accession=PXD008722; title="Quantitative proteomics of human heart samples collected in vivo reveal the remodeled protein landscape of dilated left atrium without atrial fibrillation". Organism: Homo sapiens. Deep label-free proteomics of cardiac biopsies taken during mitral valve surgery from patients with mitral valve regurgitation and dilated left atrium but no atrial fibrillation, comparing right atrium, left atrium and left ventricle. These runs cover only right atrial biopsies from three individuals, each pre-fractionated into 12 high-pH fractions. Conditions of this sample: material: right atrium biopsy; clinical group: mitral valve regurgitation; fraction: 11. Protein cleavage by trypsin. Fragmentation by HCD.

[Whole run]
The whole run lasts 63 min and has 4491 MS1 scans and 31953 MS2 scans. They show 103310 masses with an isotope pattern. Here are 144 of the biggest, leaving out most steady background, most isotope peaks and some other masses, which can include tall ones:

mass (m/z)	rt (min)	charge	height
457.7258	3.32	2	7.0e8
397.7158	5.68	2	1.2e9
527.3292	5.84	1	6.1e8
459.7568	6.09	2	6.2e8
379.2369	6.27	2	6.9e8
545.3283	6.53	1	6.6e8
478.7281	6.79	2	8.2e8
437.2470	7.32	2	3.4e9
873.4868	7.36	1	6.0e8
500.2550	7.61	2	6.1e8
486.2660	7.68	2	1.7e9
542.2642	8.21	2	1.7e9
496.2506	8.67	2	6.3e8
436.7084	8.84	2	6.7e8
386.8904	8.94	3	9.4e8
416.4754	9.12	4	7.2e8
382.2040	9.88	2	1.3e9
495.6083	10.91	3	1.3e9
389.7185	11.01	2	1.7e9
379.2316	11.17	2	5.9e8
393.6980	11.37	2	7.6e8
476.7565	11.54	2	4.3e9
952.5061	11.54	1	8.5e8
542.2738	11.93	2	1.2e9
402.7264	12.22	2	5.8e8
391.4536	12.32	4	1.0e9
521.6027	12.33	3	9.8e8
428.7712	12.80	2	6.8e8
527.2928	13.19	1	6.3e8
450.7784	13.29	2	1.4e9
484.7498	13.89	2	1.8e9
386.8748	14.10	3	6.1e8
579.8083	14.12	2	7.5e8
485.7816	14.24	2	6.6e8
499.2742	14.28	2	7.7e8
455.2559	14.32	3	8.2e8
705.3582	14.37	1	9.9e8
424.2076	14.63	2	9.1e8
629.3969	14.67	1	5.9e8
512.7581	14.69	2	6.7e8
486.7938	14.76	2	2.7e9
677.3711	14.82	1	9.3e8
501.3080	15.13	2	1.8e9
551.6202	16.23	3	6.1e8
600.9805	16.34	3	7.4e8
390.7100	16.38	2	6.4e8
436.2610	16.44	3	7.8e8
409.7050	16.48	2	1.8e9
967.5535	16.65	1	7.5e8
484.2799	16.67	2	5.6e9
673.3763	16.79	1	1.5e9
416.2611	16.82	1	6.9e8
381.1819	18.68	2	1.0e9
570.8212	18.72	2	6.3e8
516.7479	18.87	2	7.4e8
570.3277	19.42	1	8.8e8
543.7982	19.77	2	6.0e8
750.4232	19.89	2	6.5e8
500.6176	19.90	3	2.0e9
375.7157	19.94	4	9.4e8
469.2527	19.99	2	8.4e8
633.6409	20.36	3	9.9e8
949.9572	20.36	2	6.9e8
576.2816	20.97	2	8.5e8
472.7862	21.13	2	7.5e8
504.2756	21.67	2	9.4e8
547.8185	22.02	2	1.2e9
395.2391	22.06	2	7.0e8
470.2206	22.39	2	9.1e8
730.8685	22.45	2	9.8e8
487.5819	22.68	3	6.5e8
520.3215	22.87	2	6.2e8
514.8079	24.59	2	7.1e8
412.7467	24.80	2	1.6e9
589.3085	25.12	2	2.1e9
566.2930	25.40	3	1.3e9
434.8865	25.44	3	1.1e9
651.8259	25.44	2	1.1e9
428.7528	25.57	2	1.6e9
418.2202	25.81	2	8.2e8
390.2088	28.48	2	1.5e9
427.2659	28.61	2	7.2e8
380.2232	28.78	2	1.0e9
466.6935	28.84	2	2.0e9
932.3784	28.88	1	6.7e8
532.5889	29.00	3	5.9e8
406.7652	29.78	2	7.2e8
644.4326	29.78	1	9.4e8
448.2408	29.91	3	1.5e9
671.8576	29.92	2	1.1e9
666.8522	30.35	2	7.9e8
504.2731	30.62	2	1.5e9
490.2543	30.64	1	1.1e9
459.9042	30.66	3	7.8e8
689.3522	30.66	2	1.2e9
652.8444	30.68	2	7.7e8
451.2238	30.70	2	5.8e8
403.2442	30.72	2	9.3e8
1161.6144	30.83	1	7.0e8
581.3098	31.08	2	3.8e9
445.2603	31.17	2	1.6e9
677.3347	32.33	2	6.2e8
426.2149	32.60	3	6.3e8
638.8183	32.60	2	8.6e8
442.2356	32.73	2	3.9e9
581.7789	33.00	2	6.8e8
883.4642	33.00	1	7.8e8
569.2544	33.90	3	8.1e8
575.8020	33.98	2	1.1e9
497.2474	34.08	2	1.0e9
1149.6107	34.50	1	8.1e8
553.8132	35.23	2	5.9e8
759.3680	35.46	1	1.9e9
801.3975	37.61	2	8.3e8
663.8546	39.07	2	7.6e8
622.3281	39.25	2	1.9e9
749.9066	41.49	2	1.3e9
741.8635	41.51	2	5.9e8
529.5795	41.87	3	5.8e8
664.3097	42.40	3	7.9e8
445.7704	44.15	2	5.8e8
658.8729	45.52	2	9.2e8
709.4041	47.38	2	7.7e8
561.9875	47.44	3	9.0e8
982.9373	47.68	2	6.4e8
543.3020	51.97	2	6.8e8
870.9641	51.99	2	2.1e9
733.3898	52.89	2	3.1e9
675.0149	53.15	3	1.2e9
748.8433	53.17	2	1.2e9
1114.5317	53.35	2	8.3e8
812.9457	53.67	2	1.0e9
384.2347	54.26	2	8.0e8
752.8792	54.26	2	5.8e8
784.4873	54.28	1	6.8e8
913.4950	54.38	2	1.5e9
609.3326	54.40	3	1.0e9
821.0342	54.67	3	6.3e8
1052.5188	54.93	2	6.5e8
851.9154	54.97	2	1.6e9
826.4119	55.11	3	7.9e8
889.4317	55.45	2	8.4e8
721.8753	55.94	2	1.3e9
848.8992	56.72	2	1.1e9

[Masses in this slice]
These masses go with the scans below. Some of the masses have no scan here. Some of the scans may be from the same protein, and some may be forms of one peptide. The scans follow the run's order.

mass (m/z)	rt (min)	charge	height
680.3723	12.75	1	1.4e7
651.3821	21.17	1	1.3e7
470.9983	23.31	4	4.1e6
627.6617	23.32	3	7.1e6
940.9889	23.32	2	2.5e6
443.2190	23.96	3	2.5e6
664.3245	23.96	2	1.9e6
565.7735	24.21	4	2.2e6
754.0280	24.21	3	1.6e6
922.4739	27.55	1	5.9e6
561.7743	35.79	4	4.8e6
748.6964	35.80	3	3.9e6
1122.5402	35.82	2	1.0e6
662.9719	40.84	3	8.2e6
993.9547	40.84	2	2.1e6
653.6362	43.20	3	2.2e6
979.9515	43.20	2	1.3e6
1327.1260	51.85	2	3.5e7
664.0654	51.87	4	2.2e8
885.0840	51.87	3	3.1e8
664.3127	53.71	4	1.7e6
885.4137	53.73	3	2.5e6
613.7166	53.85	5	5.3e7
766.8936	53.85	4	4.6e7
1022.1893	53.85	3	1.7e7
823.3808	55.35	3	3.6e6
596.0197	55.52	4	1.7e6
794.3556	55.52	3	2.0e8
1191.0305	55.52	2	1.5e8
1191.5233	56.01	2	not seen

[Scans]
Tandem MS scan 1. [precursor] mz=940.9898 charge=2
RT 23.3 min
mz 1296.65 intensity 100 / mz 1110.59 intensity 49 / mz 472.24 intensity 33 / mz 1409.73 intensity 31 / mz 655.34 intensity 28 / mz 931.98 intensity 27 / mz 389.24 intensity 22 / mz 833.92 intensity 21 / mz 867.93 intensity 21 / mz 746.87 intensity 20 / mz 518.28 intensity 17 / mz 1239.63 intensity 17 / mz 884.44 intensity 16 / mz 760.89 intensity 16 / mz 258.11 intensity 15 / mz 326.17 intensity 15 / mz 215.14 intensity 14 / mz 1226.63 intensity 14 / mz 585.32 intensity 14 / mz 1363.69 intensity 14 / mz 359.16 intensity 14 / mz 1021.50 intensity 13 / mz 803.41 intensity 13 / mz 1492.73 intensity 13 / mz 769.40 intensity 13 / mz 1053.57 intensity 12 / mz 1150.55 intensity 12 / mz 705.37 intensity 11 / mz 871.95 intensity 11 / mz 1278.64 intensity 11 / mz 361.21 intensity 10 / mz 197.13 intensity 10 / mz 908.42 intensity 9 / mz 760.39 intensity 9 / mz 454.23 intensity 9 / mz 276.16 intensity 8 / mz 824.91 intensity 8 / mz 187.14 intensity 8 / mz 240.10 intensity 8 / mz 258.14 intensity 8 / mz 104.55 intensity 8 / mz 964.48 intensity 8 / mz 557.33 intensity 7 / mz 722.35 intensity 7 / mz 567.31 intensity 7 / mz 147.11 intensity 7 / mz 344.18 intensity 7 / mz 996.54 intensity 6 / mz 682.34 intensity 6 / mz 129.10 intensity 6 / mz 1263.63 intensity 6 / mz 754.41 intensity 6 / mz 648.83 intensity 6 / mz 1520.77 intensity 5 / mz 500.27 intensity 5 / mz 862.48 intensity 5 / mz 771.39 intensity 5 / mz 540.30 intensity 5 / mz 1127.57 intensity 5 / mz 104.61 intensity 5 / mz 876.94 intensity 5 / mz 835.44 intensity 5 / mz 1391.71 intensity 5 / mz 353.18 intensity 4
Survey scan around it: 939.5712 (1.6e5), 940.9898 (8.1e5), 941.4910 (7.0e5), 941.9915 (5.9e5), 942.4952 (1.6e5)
Ions assigned: 147.11 is y1, 276.16 is y2, 389.24 is y3, 518.28 is y4, 655.34 is y5, 754.41 is y6, 996.54 is y8, 1053.57 is y9, 1110.59 is y10, 1239.63 is y11, 1296.65 is y12, 648.83 is y12++, 1409.73 is y13, 705.37 is y13++, 769.40 is y14++, 833.92 is y15++, 884.44 is y16++, 215.14 is b2, 344.18 is b3, 472.24 is b4, 585.32 is b5, 771.39 is b7, 1127.57 is b11, 1226.63 is b12, 1363.69 is b13, 682.34 is b13++, 1492.73 is b14, 746.87 is b14++, 803.41 is b15++, 867.93 is b16++, 129.10 is y1-H2O, 258.14 is y2-H2O, 500.27 is y4-H2O, 1278.64 is y12-H2O, 1391.71 is y13-H2O, 1520.77 is y14-NH3, 760.39 is y14-H2O++, 760.89 is y14-NH3++, 824.91 is y15-H2O++, 197.13 is b2-H2O, 326.17 is b3-H2O, 454.23 is b4-H2O, 567.31 is b5-H2O, 187.14 is a2, 557.33 is a5, 931.98 is parent-H2O++, 240.10 is internal-EQ-H2O, 258.11 is internal-EQ, 359.16 is internal-TEQ
Top hit: LTEQLGEGGKNVHELEK [99%]

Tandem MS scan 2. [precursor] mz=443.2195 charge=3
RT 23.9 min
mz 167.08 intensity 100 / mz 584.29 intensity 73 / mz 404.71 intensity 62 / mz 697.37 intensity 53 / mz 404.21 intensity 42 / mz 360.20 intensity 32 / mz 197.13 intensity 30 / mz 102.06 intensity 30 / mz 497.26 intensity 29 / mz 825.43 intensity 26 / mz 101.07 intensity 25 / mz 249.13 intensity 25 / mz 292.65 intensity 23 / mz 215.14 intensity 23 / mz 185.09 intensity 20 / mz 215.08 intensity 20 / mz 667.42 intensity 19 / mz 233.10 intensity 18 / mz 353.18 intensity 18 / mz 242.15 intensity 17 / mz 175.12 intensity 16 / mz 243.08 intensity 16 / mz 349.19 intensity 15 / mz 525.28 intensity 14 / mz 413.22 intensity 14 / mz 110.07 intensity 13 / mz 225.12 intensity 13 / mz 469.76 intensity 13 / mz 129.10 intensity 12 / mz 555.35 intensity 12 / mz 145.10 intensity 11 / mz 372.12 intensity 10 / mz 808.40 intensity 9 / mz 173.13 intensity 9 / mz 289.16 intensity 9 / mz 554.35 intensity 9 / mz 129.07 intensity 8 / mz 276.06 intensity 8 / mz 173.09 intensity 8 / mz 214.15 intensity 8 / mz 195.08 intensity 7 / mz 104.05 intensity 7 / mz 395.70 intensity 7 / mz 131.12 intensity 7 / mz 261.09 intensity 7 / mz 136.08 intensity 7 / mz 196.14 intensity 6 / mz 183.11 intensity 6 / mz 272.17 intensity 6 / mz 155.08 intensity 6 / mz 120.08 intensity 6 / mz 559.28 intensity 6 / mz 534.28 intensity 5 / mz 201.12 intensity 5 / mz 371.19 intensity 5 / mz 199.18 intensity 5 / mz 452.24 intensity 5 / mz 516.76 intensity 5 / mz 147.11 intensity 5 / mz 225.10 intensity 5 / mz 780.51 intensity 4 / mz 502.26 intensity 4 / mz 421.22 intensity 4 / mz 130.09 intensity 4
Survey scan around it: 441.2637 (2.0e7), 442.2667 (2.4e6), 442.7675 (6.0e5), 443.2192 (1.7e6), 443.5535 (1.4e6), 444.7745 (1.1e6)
Ions assigned: 175.12 is y1, 289.16 is y2, 360.20 is y3, 497.26 is y4, 249.13 is y4++, 584.29 is y5, 292.65 is y5++, 697.37 is y6, 349.19 is y6++, 825.43 is y7, 413.22 is y7++, 469.76 is y8++, 534.28 is y9++, 261.09 is b2, 808.40 is y7-NH3, 404.21 is y7-H2O++, 404.71 is y7-NH3++, 525.28 is y9-H2O++, 243.08 is b2-H2O, 372.12 is b3-H2O, 102.06 is a1, 233.10 is a2, 173.13 is internal-LS-CO, 183.11 is internal-LS-H2O, 201.12 is internal-LS, 214.15 is internal-IQ-CO, 225.10 is internal-SH, 242.15 is internal-IQ, 353.18 is internal-EIQ-H2O, 371.19 is internal-EIQ, 101.07 is imm. Q, 104.05 is imm. M, 110.07 is imm. H
Top hit: EMEIQLSHANR [99%]

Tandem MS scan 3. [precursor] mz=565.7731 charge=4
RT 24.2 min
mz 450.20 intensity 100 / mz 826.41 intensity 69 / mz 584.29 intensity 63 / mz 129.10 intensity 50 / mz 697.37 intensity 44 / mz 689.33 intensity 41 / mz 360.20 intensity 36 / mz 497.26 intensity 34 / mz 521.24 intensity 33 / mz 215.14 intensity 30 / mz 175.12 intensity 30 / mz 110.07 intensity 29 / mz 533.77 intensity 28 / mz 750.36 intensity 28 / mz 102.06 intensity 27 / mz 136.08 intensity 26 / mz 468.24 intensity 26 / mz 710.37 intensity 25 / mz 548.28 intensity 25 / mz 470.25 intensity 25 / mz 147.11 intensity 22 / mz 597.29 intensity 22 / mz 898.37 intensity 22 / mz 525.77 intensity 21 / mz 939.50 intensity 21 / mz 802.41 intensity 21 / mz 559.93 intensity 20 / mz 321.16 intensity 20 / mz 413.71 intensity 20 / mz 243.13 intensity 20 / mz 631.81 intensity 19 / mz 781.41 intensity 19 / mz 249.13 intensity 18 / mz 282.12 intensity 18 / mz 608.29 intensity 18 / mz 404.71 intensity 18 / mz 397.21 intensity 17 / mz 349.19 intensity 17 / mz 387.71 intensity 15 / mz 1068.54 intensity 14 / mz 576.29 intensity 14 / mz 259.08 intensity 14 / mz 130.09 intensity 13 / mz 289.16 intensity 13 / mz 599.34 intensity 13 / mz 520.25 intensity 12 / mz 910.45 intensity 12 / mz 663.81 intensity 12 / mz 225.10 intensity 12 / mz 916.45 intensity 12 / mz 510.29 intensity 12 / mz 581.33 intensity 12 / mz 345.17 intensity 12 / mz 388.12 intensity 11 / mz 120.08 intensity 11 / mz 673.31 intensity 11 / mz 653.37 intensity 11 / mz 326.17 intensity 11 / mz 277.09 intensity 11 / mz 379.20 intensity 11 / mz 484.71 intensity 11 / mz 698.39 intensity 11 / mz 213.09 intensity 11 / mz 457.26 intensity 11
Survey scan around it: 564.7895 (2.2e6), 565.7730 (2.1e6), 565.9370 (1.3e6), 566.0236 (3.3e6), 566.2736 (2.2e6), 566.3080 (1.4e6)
Against scan 2, this peptide measures about 932.43 Da heavier. Recurring here: scan 2's y1, y2, y3, y4, y4++, y5, y6 and y6++.
Ions assigned: 175.12 is y1, 289.16 is y2, 360.20 is y3, 497.26 is y4, 249.13 is y4++, 584.29 is y5, 697.37 is y6, 349.19 is y6++, 826.41 is y7, 413.71 is y7++, 939.50 is y8, 470.25 is y8++, 1068.54 is y9, 608.29 is y10++, 129.10 is b2++, 130.09 is b3+++, 689.33 is b6, 345.17 is b6++, 802.41 is b7, 916.45 is b8, 404.71 is y7-H2O++, 525.77 is y9-H2O++, 576.29 is y10-CH4SO++, 663.81 is y11-H2O++, 215.14 is internal-EI-CO, 225.10 is internal-SH, 243.13 is internal-EI, 259.08 is internal-EM(ox)-H2O, 277.09 is internal-EM(ox), 102.06 is imm. E, 110.07 is imm. H
Top hit: KKMEGDLNEM(ox)EIQ(deam)LSHANR [99%]

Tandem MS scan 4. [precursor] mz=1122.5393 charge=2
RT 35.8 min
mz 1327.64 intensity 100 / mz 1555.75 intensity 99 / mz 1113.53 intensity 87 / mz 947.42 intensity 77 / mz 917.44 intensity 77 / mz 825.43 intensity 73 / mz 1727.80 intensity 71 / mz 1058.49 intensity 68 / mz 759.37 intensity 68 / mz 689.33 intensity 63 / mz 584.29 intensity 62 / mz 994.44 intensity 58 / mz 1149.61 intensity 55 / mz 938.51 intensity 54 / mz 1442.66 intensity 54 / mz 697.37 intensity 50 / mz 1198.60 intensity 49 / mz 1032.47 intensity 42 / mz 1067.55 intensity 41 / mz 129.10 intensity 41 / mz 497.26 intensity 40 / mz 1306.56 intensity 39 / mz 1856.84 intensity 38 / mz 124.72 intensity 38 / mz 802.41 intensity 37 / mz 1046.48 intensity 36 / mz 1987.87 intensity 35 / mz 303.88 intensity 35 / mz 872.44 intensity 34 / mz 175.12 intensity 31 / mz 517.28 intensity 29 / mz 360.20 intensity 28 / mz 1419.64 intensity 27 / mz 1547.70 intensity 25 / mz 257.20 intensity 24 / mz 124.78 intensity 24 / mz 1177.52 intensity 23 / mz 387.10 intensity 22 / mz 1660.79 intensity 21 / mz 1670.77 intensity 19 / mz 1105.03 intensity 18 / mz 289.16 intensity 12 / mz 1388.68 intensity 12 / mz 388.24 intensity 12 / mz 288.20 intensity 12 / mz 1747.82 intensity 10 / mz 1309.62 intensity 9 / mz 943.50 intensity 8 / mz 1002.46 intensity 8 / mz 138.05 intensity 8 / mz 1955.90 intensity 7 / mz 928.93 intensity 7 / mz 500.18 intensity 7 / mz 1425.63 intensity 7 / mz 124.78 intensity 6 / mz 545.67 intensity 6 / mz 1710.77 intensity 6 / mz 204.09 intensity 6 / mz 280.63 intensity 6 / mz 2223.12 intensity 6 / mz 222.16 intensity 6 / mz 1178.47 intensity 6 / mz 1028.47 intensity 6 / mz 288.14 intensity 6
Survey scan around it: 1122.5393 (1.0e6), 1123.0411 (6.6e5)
Compared with scan 3, the neutral mass is about 16.00 Da lighter. The peaks in common include that scan's b6, b7, y1, y2, y3, y4, y5 and y6.
Ions assigned: 175.12 is y1, 289.16 is y2, 360.20 is y3, 497.26 is y4, 584.29 is y5, 697.37 is y6, 825.43 is y7, 938.51 is y8, 1067.55 is y9, 1198.60 is y10, 1327.64 is y11, 1442.66 is y12, 1555.75 is y13, 1670.77 is y14, 1727.80 is y15, 1856.84 is y16, 928.93 is y16++, 1987.87 is y17, 994.44 is y17++, 1058.49 is y18++, 257.20 is b2, 388.24 is b3, 517.28 is b4, 689.33 is b6, 802.41 is b7, 917.44 is b8, 1046.48 is b9, 1177.52 is b10, 1306.56 is b11, 1419.64 is b12, 1547.70 is b13, 1660.79 is b14, 1747.82 is b15, 1955.90 is b17, 1309.62 is y11-H2O, 1425.63 is y12-NH3, 1710.77 is y15-NH3, 1028.47 is b9-H2O, 1113.53 is parent-H2O++
Top hit: KKMEGDLN(deam)EMEIQLSHANR [99%]

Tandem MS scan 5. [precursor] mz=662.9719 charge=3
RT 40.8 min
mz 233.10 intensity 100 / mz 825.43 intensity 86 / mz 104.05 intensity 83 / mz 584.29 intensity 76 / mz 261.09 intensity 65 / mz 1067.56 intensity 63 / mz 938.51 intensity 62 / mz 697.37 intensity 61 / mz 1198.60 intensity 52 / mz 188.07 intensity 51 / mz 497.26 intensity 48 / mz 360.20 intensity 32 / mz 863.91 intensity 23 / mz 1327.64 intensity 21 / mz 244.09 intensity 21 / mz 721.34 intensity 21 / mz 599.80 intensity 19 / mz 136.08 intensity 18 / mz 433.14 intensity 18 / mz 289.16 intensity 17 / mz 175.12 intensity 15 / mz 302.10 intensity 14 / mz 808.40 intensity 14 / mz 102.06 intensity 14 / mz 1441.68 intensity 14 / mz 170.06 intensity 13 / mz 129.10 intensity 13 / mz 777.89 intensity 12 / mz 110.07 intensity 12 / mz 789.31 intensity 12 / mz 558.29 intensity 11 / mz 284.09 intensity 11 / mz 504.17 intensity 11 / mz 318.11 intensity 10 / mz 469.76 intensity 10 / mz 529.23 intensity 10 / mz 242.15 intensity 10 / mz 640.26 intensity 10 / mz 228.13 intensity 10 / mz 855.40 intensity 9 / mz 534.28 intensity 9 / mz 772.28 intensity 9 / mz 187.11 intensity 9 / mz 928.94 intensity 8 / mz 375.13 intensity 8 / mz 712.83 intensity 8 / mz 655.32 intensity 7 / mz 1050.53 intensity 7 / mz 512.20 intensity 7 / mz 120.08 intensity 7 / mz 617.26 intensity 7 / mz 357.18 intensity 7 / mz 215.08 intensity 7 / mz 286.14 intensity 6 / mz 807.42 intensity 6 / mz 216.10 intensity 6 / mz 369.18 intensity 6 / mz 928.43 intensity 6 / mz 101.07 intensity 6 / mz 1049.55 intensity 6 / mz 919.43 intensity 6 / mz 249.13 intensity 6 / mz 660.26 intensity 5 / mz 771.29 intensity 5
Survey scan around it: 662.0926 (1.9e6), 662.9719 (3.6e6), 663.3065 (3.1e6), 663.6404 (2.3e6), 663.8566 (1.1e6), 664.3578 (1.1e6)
Against scan 2, this peptide measures about 659.26 Da heavier. Shared peaks include scan 2's y3, y4, y4++, y5, y6, y7, y8++ and y9++.
Ions assigned: 175.12 is y1, 289.16 is y2, 360.20 is y3, 497.26 is y4, 249.13 is y4++, 584.29 is y5, 697.37 is y6, 825.43 is y7, 938.51 is y8, 469.76 is y8++, 1067.56 is y9, 534.28 is y9++, 1198.60 is y10, 599.80 is y10++, 1327.64 is y11, 1441.68 is y12, 721.34 is y12++, 777.89 is y13++, 863.91 is y15++, 928.43 is y16++, 261.09 is b2, 318.11 is b3, 433.14 is b4, 660.26 is b6, 789.31 is b7, 807.42 is y7-H2O, 808.40 is y7-NH3, 1049.55 is y9-H2O, 1050.53 is y9-NH3, 655.32 is y11-H2O++, 712.83 is y12-NH3++, 855.40 is y15-NH3++, 919.43 is y16-H2O++, 771.29 is b7-H2O, 772.28 is b7-NH3, 233.10 is a2, 216.10 is internal-NE-CO, 228.13 is internal-LN, 242.15 is internal-IQ, 244.09 is internal-NE, 284.09 is internal-EGD-H2O, 286.14 is internal-GDL, 302.10 is internal-EGD, 357.18 is internal-LNE, 375.13 is internal-NEM, 504.17 is internal-NEME, 101.07 is imm. Q, 102.06 is imm. E, 104.05 is imm. M, 110.07 is imm. H, 928.94 is y16++ isotope
Top hit: MEGDLNEMEIQLSHANR [99%]

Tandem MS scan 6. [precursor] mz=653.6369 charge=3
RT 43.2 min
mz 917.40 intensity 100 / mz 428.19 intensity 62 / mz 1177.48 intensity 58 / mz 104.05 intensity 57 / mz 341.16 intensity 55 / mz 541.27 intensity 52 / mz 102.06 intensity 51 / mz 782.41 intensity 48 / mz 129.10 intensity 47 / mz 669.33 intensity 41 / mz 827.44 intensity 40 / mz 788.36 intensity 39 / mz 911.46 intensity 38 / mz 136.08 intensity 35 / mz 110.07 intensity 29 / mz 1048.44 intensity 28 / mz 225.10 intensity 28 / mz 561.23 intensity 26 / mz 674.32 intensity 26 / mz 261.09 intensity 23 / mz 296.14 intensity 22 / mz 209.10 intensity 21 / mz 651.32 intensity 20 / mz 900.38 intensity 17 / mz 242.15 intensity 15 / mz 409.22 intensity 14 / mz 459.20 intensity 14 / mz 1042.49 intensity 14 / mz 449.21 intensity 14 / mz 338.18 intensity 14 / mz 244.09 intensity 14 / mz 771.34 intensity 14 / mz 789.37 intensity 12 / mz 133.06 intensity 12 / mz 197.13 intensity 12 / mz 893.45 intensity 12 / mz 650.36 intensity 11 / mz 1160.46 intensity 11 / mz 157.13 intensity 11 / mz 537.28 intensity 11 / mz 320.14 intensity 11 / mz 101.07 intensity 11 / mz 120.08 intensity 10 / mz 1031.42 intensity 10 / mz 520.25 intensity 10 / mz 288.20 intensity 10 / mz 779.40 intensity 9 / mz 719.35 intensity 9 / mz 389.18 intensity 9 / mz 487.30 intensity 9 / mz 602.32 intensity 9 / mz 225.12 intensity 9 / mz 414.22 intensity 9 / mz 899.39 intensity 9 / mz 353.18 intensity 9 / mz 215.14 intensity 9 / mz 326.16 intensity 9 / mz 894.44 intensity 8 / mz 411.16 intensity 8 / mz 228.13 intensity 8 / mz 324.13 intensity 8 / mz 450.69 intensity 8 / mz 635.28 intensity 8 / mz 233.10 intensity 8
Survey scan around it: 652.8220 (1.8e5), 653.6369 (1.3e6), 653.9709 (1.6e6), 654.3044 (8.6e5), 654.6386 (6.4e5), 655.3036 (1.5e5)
Ions assigned: 133.06 is y1, 341.16 is y3, 428.19 is y4, 541.27 is y5, 669.33 is y6, 782.41 is y7, 911.46 is y8, 1042.49 is y9, 389.18 is b3, 561.23 is b5, 674.32 is b6, 788.36 is b7, 917.40 is b8, 459.20 is b8++, 1048.44 is b9, 1177.48 is b10, 324.13 is y3-NH3, 411.16 is y4-NH3, 651.32 is y6-H2O, 326.16 is y6-H2O++, 893.45 is y8-H2O, 894.44 is y8-NH3, 771.34 is b7-NH3, 899.39 is b8-H2O, 900.38 is b8-NH3, 450.69 is b8-NH3++, 1031.42 is b9-NH3, 1160.46 is b10-NH3, 209.10 is internal-HA, 225.10 is internal-SH, 228.13 is internal-LN, 233.10 is internal-ME-CO, 242.15 is internal-IQ, 244.09 is internal-NE, 261.09 is internal-ME, 296.14 is internal-SHA, 338.18 is internal-LSH, 409.22 is internal-LSHA, 101.07 is imm. Q, 102.06 is imm. E, 104.05 is imm. M, 110.07 is imm. H
Top hit: KMEGDLNEMEIQLSHAN [99%]

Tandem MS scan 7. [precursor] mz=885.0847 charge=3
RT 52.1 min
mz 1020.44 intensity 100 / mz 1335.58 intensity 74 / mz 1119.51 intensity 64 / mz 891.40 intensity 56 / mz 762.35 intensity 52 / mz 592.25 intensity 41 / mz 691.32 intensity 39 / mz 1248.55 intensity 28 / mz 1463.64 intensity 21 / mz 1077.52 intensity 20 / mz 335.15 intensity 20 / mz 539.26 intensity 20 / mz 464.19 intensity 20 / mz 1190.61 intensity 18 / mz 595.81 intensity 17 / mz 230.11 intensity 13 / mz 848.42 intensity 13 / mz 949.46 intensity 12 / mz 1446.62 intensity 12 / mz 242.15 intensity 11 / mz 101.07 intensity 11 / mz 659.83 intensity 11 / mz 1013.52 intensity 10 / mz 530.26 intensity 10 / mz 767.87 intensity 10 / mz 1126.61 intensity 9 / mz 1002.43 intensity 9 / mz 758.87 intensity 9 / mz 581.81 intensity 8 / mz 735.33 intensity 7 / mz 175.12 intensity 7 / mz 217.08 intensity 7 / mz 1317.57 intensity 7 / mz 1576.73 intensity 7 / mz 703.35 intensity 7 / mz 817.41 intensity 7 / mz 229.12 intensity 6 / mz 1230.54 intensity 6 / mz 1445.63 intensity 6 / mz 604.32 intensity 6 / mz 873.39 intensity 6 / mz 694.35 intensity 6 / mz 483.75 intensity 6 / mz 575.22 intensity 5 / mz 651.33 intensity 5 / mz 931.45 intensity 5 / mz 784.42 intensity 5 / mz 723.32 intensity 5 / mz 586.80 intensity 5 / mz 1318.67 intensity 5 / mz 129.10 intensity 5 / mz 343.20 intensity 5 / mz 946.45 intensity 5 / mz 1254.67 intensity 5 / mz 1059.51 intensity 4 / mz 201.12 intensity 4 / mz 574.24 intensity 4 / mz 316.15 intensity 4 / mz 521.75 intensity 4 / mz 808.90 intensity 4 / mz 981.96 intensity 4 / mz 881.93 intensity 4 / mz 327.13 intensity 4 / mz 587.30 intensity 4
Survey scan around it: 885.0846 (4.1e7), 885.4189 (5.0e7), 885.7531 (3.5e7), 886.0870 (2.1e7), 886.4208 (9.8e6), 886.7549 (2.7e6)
Ions assigned: 175.12 is y1, 335.15 is y2, 464.19 is y3, 592.25 is y4, 691.32 is y5, 762.35 is y6, 891.40 is y7, 1020.44 is y8, 1119.51 is y9, 1248.55 is y10, 1335.58 is y11, 1463.64 is y12, 1576.73 is y13, 129.10 is b2++, 735.33 is b6, 848.42 is b7, 949.46 is b8, 1077.52 is b9, 539.26 is b9++, 1190.61 is b10, 595.81 is b10++, 1318.67 is b11, 659.83 is b11++, 703.35 is b12++, 767.87 is b13++, 817.41 is b14++, 881.93 is b15++, 946.45 is b16++, 981.96 is b17++, 574.24 is y4-H2O, 575.22 is y4-NH3, 873.39 is y7-H2O, 1002.43 is y8-H2O, 1230.54 is y10-H2O, 1317.57 is y11-H2O, 1445.63 is y12-H2O, 1446.62 is y12-NH3, 723.32 is y12-H2O++, 784.42 is b7-CH4SO, 931.45 is b8-H2O, 1013.52 is b9-CH4SO, 1059.51 is b9-H2O, 530.26 is b9-H2O++, 1126.61 is b10-CH4SO, 586.80 is b10-H2O++, 587.30 is b10-NH3++, 1254.67 is b11-CH4SO, 651.33 is b11-NH3++, 694.35 is b12-H2O++, 758.87 is b13-H2O++, 808.90 is b14-NH3++, 201.12 is internal-DL-CO, 217.08 is internal-ES, 229.12 is internal-DL, 230.11 is internal-TQ, 242.15 is internal-QL, 316.15 is internal-SDL, 343.20 is internal-LTQ, 101.07 is imm. Q
Top hit: KKM(ox)ESDLTQLQSEVEEAVQEC(cam)R [99%]

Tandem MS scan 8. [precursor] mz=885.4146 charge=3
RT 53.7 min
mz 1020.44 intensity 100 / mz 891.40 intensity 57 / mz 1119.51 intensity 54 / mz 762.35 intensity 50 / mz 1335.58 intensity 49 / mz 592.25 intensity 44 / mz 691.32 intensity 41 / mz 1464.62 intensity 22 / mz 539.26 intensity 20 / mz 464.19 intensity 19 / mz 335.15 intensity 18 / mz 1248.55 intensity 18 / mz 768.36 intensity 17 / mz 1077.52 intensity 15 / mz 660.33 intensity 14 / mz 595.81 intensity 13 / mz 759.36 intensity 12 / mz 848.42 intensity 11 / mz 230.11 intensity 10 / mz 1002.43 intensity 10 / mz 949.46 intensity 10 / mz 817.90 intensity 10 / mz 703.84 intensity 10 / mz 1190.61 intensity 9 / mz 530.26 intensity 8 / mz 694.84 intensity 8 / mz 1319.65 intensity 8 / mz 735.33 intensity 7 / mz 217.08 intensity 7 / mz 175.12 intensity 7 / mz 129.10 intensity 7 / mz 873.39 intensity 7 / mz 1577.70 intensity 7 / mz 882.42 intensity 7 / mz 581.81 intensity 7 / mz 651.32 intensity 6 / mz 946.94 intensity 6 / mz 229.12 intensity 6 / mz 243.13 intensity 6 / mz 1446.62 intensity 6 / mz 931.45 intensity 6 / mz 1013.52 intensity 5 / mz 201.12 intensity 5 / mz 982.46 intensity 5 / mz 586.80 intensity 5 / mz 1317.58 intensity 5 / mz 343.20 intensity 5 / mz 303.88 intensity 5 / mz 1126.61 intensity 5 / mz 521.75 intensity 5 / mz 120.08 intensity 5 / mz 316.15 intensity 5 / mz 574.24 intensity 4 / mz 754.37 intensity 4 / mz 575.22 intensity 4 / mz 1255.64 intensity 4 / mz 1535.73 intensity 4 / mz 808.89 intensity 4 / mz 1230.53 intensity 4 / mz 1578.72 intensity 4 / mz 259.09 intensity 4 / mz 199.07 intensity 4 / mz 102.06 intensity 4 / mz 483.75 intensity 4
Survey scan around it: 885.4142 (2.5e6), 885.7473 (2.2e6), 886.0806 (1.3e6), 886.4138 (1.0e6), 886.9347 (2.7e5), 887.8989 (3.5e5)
Relative to scan 7, this peptide measures about 0.99 Da heavier. The peaks in common include that scan's y4, y5, y6, y7, y8, y9, y10 and y11. Moved by the same mass, divided by the ion's charge: scan 7's b11 to 1319.65, b11++ to 660.33, b12++ to 703.84, b13++ to 768.36, b14++ to 817.90.
Ions assigned: 175.12 is y1, 335.15 is y2, 464.19 is y3, 592.25 is y4, 691.32 is y5, 762.35 is y6, 891.40 is y7, 1020.44 is y8, 1119.51 is y9, 1248.55 is y10, 1335.58 is y11, 1464.62 is y12, 1577.70 is y13, 129.10 is b2++, 735.33 is b6, 848.42 is b7, 949.46 is b8, 1077.52 is b9, 539.26 is b9++, 1190.61 is b10, 595.81 is b10++, 1319.65 is b11, 660.33 is b11++, 703.84 is b12++, 1535.73 is b13, 768.36 is b13++, 817.90 is b14++, 882.42 is b15++, 946.94 is b16++, 982.46 is b17++, 574.24 is y4-H2O, 575.22 is y4-NH3, 873.39 is y7-H2O, 1002.43 is y8-H2O, 1230.53 is y10-H2O, 1317.58 is y11-H2O, 1446.62 is y12-H2O, 931.45 is b8-H2O, 1013.52 is b9-CH4SO, 530.26 is b9-H2O++, 1126.61 is b10-CH4SO, 586.80 is b10-H2O++, 1255.64 is b11-CH4SO, 651.32 is b11-H2O++, 694.84 is b12-H2O++, 759.36 is b13-H2O++, 808.89 is b14-H2O++, 199.07 is internal-ES-H2O, 201.12 is internal-DL-CO, 217.08 is internal-ES, 229.12 is internal-DL, 230.11 is internal-TQ, 243.13 is internal-LQ(deam), 259.09 is internal-EE, 316.15 is internal-SDL, 343.20 is internal-LTQ, 102.06 is imm. E
Top hit: KKM(ox)ESDLTQLQ(deam)SEVEEAVQEC(cam)R [99%]

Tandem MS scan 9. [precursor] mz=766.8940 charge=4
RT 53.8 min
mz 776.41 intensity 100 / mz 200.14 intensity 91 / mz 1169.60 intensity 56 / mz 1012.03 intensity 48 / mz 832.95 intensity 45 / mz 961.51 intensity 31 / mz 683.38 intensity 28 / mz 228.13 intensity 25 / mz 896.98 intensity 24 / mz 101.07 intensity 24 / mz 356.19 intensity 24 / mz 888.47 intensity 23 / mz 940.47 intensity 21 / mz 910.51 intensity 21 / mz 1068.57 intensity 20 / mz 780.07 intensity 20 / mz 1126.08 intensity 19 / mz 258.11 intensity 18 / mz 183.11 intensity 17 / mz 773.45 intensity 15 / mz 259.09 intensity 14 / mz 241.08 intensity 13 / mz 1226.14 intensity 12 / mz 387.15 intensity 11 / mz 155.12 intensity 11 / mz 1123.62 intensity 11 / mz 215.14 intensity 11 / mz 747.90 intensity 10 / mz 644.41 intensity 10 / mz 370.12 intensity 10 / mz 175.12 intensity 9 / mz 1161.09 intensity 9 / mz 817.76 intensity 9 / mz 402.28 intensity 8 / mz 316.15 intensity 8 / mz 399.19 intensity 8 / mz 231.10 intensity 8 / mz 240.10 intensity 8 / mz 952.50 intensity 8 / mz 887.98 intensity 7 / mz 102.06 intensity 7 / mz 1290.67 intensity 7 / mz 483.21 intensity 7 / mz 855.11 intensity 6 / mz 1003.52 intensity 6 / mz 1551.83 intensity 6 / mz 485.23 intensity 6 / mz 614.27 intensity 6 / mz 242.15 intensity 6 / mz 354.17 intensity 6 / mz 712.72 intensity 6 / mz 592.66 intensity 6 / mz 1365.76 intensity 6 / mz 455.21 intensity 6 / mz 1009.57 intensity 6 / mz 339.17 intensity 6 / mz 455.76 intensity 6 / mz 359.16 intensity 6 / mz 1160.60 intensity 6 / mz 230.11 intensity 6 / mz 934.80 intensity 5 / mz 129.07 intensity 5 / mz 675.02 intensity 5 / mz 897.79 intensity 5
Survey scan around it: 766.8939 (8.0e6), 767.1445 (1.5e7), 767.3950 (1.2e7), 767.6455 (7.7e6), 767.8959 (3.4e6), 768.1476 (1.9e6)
Ions assigned: 175.12 is y1, 402.28 is y3, 644.41 is y5, 773.45 is y6, 910.51 is y7, 455.76 is y7++, 1009.57 is y8, 1123.62 is y9, 1365.76 is y12, 683.38 is y12++, 747.90 is y13++, 1551.83 is y14, 776.41 is y14++, 832.95 is y15++, 896.98 is y16++, 961.51 is y17++, 1012.03 is y18++, 675.02 is y18+++, 1068.57 is y19++, 712.72 is y19+++, 1126.08 is y20++, 1169.60 is y21++, 780.07 is y21+++, 1226.14 is y22++, 817.76 is y22+++, 1290.67 is y23++, 228.13 is b2, 356.19 is b3, 485.23 is b4, 614.27 is b5, 887.98 is y16-H2O++, 888.47 is y16-NH3++, 952.50 is y17-H2O++, 1003.52 is y18-NH3++, 1160.60 is y21-H2O++, 1161.09 is y21-NH3++, 339.17 is b3-NH3, 200.14 is a2, 215.14 is internal-LT, 230.11 is internal-QE-CO, 231.10 is internal-TE, 240.10 is internal-QE-H2O, 241.08 is internal-EE-H2O, 242.15 is internal-LQ, 258.11 is internal-QE, 259.09 is internal-EE, 316.15 is internal-ISD, 359.16 is internal-TEQ, 387.15 is internal-QEE, 101.07 is imm. Q, 102.06 is imm. E
Top hit: NLQEEISDLTEQLGEGGKNVHELEKVR [99%]

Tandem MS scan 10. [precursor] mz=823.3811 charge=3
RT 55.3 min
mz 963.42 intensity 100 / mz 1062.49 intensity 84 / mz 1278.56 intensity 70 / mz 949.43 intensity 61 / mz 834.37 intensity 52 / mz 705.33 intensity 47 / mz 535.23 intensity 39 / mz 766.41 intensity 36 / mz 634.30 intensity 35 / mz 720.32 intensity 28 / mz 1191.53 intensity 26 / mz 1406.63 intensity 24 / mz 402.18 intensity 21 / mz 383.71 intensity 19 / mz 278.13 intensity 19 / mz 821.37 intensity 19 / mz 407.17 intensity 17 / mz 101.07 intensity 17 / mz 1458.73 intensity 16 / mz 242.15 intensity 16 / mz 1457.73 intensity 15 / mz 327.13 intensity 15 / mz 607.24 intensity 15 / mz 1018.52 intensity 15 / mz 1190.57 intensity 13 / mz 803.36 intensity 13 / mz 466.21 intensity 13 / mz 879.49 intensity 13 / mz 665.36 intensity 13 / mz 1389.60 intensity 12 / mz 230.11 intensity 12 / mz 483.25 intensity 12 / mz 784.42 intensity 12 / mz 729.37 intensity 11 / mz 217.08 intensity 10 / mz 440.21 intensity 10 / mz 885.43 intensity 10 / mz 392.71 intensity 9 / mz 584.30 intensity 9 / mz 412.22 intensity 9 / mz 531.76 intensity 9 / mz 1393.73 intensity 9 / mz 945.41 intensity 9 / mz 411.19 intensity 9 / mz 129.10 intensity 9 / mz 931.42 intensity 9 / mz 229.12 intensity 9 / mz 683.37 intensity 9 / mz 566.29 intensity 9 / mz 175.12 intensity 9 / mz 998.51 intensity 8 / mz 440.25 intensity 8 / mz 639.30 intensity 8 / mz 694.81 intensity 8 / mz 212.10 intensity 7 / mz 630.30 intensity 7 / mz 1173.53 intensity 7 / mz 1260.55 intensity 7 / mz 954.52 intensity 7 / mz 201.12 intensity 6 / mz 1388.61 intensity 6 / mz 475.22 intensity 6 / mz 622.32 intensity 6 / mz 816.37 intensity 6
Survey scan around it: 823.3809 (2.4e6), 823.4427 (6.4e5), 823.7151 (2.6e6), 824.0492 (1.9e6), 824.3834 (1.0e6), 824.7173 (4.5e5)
Ions assigned: 175.12 is y1, 278.13 is y2, 407.17 is y3, 535.23 is y4, 634.30 is y5, 705.33 is y6, 834.37 is y7, 963.42 is y8, 1062.49 is y9, 1191.53 is y10, 1278.56 is y11, 607.24 is b5, 720.32 is b6, 821.37 is b7, 411.19 is b7++, 949.43 is b8, 475.22 is b8++, 531.76 is b9++, 1190.57 is b10, 639.30 is b11++, 816.37 is y7-H2O, 945.41 is y8-H2O, 803.36 is b7-H2O, 402.18 is b7-H2O++, 885.43 is b8-CH4SO, 931.42 is b8-H2O, 466.21 is b8-H2O++, 998.51 is b9-CH4SO, 630.30 is b11-H2O++, 201.12 is internal-DL-CO, 212.10 is internal-TQ-H2O, 217.08 is internal-ES, 229.12 is internal-DL, 230.11 is internal-TQ, 242.15 is internal-QL, 101.07 is imm. Q
Top hit: KM(ox)ESDLTQLQSEVEEAVQECR [99%]

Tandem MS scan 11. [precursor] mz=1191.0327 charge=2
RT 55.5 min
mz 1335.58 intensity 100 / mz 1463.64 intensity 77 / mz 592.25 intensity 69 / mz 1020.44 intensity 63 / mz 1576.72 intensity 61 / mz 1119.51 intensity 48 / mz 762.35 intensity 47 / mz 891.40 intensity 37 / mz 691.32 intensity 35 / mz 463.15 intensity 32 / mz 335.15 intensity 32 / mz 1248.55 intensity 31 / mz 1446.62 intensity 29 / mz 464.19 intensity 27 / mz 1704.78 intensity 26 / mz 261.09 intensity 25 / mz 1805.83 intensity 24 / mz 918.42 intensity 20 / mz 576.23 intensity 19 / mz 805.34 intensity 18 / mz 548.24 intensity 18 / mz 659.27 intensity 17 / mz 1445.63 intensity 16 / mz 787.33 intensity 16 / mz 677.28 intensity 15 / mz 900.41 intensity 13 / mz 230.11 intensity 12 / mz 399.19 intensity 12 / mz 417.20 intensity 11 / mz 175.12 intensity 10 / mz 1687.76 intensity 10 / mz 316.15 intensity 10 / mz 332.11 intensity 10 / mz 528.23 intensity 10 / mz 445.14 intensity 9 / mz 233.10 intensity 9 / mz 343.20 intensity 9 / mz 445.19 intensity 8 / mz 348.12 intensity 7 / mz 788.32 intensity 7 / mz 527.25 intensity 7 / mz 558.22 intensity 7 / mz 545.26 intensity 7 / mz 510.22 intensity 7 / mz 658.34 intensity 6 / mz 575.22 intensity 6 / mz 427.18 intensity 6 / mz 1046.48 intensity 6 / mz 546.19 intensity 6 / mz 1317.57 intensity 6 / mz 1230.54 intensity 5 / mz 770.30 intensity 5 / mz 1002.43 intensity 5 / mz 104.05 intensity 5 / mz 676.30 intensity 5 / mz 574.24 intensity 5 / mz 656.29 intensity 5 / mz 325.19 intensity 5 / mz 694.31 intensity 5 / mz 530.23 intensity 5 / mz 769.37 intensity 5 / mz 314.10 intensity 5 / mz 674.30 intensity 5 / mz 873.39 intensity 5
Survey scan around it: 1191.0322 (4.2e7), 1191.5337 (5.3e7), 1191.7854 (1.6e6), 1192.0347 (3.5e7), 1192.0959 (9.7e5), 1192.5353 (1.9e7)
Relative to scan 7, this peptide measures about 272.18 Da lighter. Shared peaks include scan 7's y6, y7, y8, y9, y10, y11, y12 and y13. Shifted by that mass: scan 7's b6 to 463.15 (b4 here), b7 to 576.23 (b5 here), b8 to 677.28 (b6 here), b9 to 805.34 (b7 here), b10 to 918.42 (b8 here).
Ions assigned: 175.12 is y1, 335.15 is y2, 464.19 is y3, 592.25 is y4, 691.32 is y5, 762.35 is y6, 891.40 is y7, 1020.44 is y8, 1119.51 is y9, 1248.55 is y10, 1335.58 is y11, 1463.64 is y12, 1576.72 is y13, 1704.78 is y14, 1805.83 is y15, 261.09 is b2, 348.12 is b3, 463.15 is b4, 576.23 is b5, 677.28 is b6, 805.34 is b7, 918.42 is b8, 1046.48 is b9, 574.24 is y4-H2O, 575.22 is y4-NH3, 674.30 is y5-NH3, 873.39 is y7-H2O, 1002.43 is y8-H2O, 1230.54 is y10-H2O, 1317.57 is y11-H2O, 1445.63 is y12-H2O, 1446.62 is y12-NH3, 1687.76 is y14-NH3, 445.14 is b4-H2O, 558.22 is b5-H2O, 659.27 is b6-H2O, 787.33 is b7-H2O, 900.41 is b8-H2O, 233.10 is a2, 548.24 is a5, 230.11 is internal-TQ, 314.10 is internal-ESD-H2O, 316.15 is internal-SDL, 325.19 is internal-LTQ-H2O, 332.11 is internal-ESD, 343.20 is internal-LTQ, 417.20 is internal-SDLT, 445.19 is internal-ESDL, 104.05 is imm. M
Top hit: MESDLTQLQSEVEEAVQEC(cam)R [99%]

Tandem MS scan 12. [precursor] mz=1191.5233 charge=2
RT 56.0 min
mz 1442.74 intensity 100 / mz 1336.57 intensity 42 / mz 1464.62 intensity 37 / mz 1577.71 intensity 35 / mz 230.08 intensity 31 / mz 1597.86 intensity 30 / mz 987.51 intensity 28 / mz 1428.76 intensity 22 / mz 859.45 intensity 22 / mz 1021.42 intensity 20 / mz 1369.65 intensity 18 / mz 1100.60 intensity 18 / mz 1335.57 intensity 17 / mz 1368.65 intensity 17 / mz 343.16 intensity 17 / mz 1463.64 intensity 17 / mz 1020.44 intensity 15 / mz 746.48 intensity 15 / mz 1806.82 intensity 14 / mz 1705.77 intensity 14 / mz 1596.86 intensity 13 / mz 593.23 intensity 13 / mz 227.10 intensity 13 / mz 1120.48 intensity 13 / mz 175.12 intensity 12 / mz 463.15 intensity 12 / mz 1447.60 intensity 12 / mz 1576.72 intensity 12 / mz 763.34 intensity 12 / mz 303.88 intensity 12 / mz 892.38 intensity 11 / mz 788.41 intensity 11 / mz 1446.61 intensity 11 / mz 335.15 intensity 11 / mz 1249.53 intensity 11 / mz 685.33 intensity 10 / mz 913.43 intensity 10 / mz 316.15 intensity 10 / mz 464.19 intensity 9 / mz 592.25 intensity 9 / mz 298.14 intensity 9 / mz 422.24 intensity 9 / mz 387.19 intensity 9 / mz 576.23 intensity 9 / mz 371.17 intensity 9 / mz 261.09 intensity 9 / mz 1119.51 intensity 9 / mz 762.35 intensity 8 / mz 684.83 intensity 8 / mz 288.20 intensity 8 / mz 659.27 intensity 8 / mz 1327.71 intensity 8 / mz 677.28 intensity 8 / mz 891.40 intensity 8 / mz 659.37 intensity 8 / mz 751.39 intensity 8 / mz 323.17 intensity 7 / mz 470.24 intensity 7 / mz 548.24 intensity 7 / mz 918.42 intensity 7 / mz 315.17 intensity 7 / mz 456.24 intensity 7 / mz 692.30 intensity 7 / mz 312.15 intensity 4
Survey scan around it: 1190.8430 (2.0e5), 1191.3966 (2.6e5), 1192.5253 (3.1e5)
Relative to scan 11, the neutral mass is about 0.98 Da heavier. Recurring here: that scan's b2, b4, b5, b6, b8, y1, y2 and y3. Shifted by that mass: scan 11's y4 to 593.23, y5 to 692.30, y6 to 763.34, y7 to 892.38, y8 to 1021.42.
Ions assigned: 175.12 is y1, 335.15 is y2, 464.19 is y3, 593.23 is y4, 692.30 is y5, 763.34 is y6, 892.38 is y7, 1021.42 is y8, 1120.48 is y9, 1249.53 is y10, 1336.57 is y11, 1464.62 is y12, 1577.71 is y13, 1705.77 is y14, 1806.82 is y15, 261.09 is b2, 463.15 is b4, 576.23 is b5, 677.28 is b6, 918.42 is b8, 1446.61 is y12-H2O, 1447.60 is y12-NH3, 659.27 is b6-H2O, 548.24 is a5, 298.14 is internal-SDL-H2O, 316.15 is internal-SDL
Top hit: MESDLTQLQSEVEEAVQ(deam)EC(cam)R [95%]

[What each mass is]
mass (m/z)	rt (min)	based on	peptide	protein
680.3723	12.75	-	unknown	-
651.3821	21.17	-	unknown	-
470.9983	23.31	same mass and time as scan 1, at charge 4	LTEQLGEGGKNVHELEK	MYH6
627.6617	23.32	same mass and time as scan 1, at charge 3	LTEQLGEGGKNVHELEK	MYH6
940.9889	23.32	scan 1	LTEQLGEGGKNVHELEK	MYH6
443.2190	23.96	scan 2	EMEIQLSHANR	MYH6 (or a close relative)
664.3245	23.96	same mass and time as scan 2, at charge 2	EMEIQLSHANR	MYH6 (or a close relative)
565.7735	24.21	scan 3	KKMEGDLNEM(ox)EIQ(deam)LSHANR	MYH6 (or a close relative)
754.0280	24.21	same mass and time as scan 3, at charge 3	KKMEGDLNEM(ox)EIQ(deam)LSHANR	MYH6 (or a close relative)
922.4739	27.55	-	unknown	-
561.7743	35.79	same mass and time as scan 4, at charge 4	KKMEGDLN(deam)EMEIQLSHANR	MYH6 (or a close relative)
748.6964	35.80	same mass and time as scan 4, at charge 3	KKMEGDLN(deam)EMEIQLSHANR	MYH6 (or a close relative)
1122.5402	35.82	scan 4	KKMEGDLN(deam)EMEIQLSHANR	MYH6 (or a close relative)
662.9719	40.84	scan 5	MEGDLNEMEIQLSHANR	MYH6 (or a close relative)
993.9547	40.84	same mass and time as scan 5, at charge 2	MEGDLNEMEIQLSHANR	MYH6 (or a close relative)
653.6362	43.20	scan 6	KMEGDLNEMEIQLSHAN	MYH6 (or a close relative)
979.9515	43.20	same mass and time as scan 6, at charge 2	KMEGDLNEMEIQLSHAN	MYH6 (or a close relative)
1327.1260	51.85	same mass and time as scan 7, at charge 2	KKM(ox)ESDLTQLQSEVEEAVQEC(cam)R	MYH6
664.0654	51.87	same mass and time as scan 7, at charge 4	KKM(ox)ESDLTQLQSEVEEAVQEC(cam)R	MYH6
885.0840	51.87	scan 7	KKM(ox)ESDLTQLQSEVEEAVQEC(cam)R	MYH6
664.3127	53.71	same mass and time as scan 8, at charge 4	KKM(ox)ESDLTQLQ(deam)SEVEEAVQEC(cam)R	MYH6
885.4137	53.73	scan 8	KKM(ox)ESDLTQLQ(deam)SEVEEAVQEC(cam)R	MYH6
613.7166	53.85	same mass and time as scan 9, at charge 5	NLQEEISDLTEQLGEGGKNVHELEKVR	MYH6
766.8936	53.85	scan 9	NLQEEISDLTEQLGEGGKNVHELEKVR	MYH6
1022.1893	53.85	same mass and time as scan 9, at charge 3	NLQEEISDLTEQLGEGGKNVHELEKVR	MYH6
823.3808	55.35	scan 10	KM(ox)ESDLTQLQSEVEEAVQECR	MYH6
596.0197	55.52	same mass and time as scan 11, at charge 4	MESDLTQLQSEVEEAVQEC(cam)R	MYH6
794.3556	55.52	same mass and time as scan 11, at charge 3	MESDLTQLQSEVEEAVQEC(cam)R	MYH6
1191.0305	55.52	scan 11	MESDLTQLQSEVEEAVQEC(cam)R	MYH6
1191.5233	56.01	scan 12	MESDLTQLQSEVEEAVQ(deam)EC(cam)R	MYH6

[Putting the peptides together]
- Scans 1, 2, 3, 4, 5, 6, 7, 8, 9, 10, 11 and 12: 9 peptides of Myosin-6 (MYH6, P13533). These scans cover residues 1506-1532, 1618-1636 and 1730-1751 of its 1939 residues. 4 of the peptides could also come from a close relative.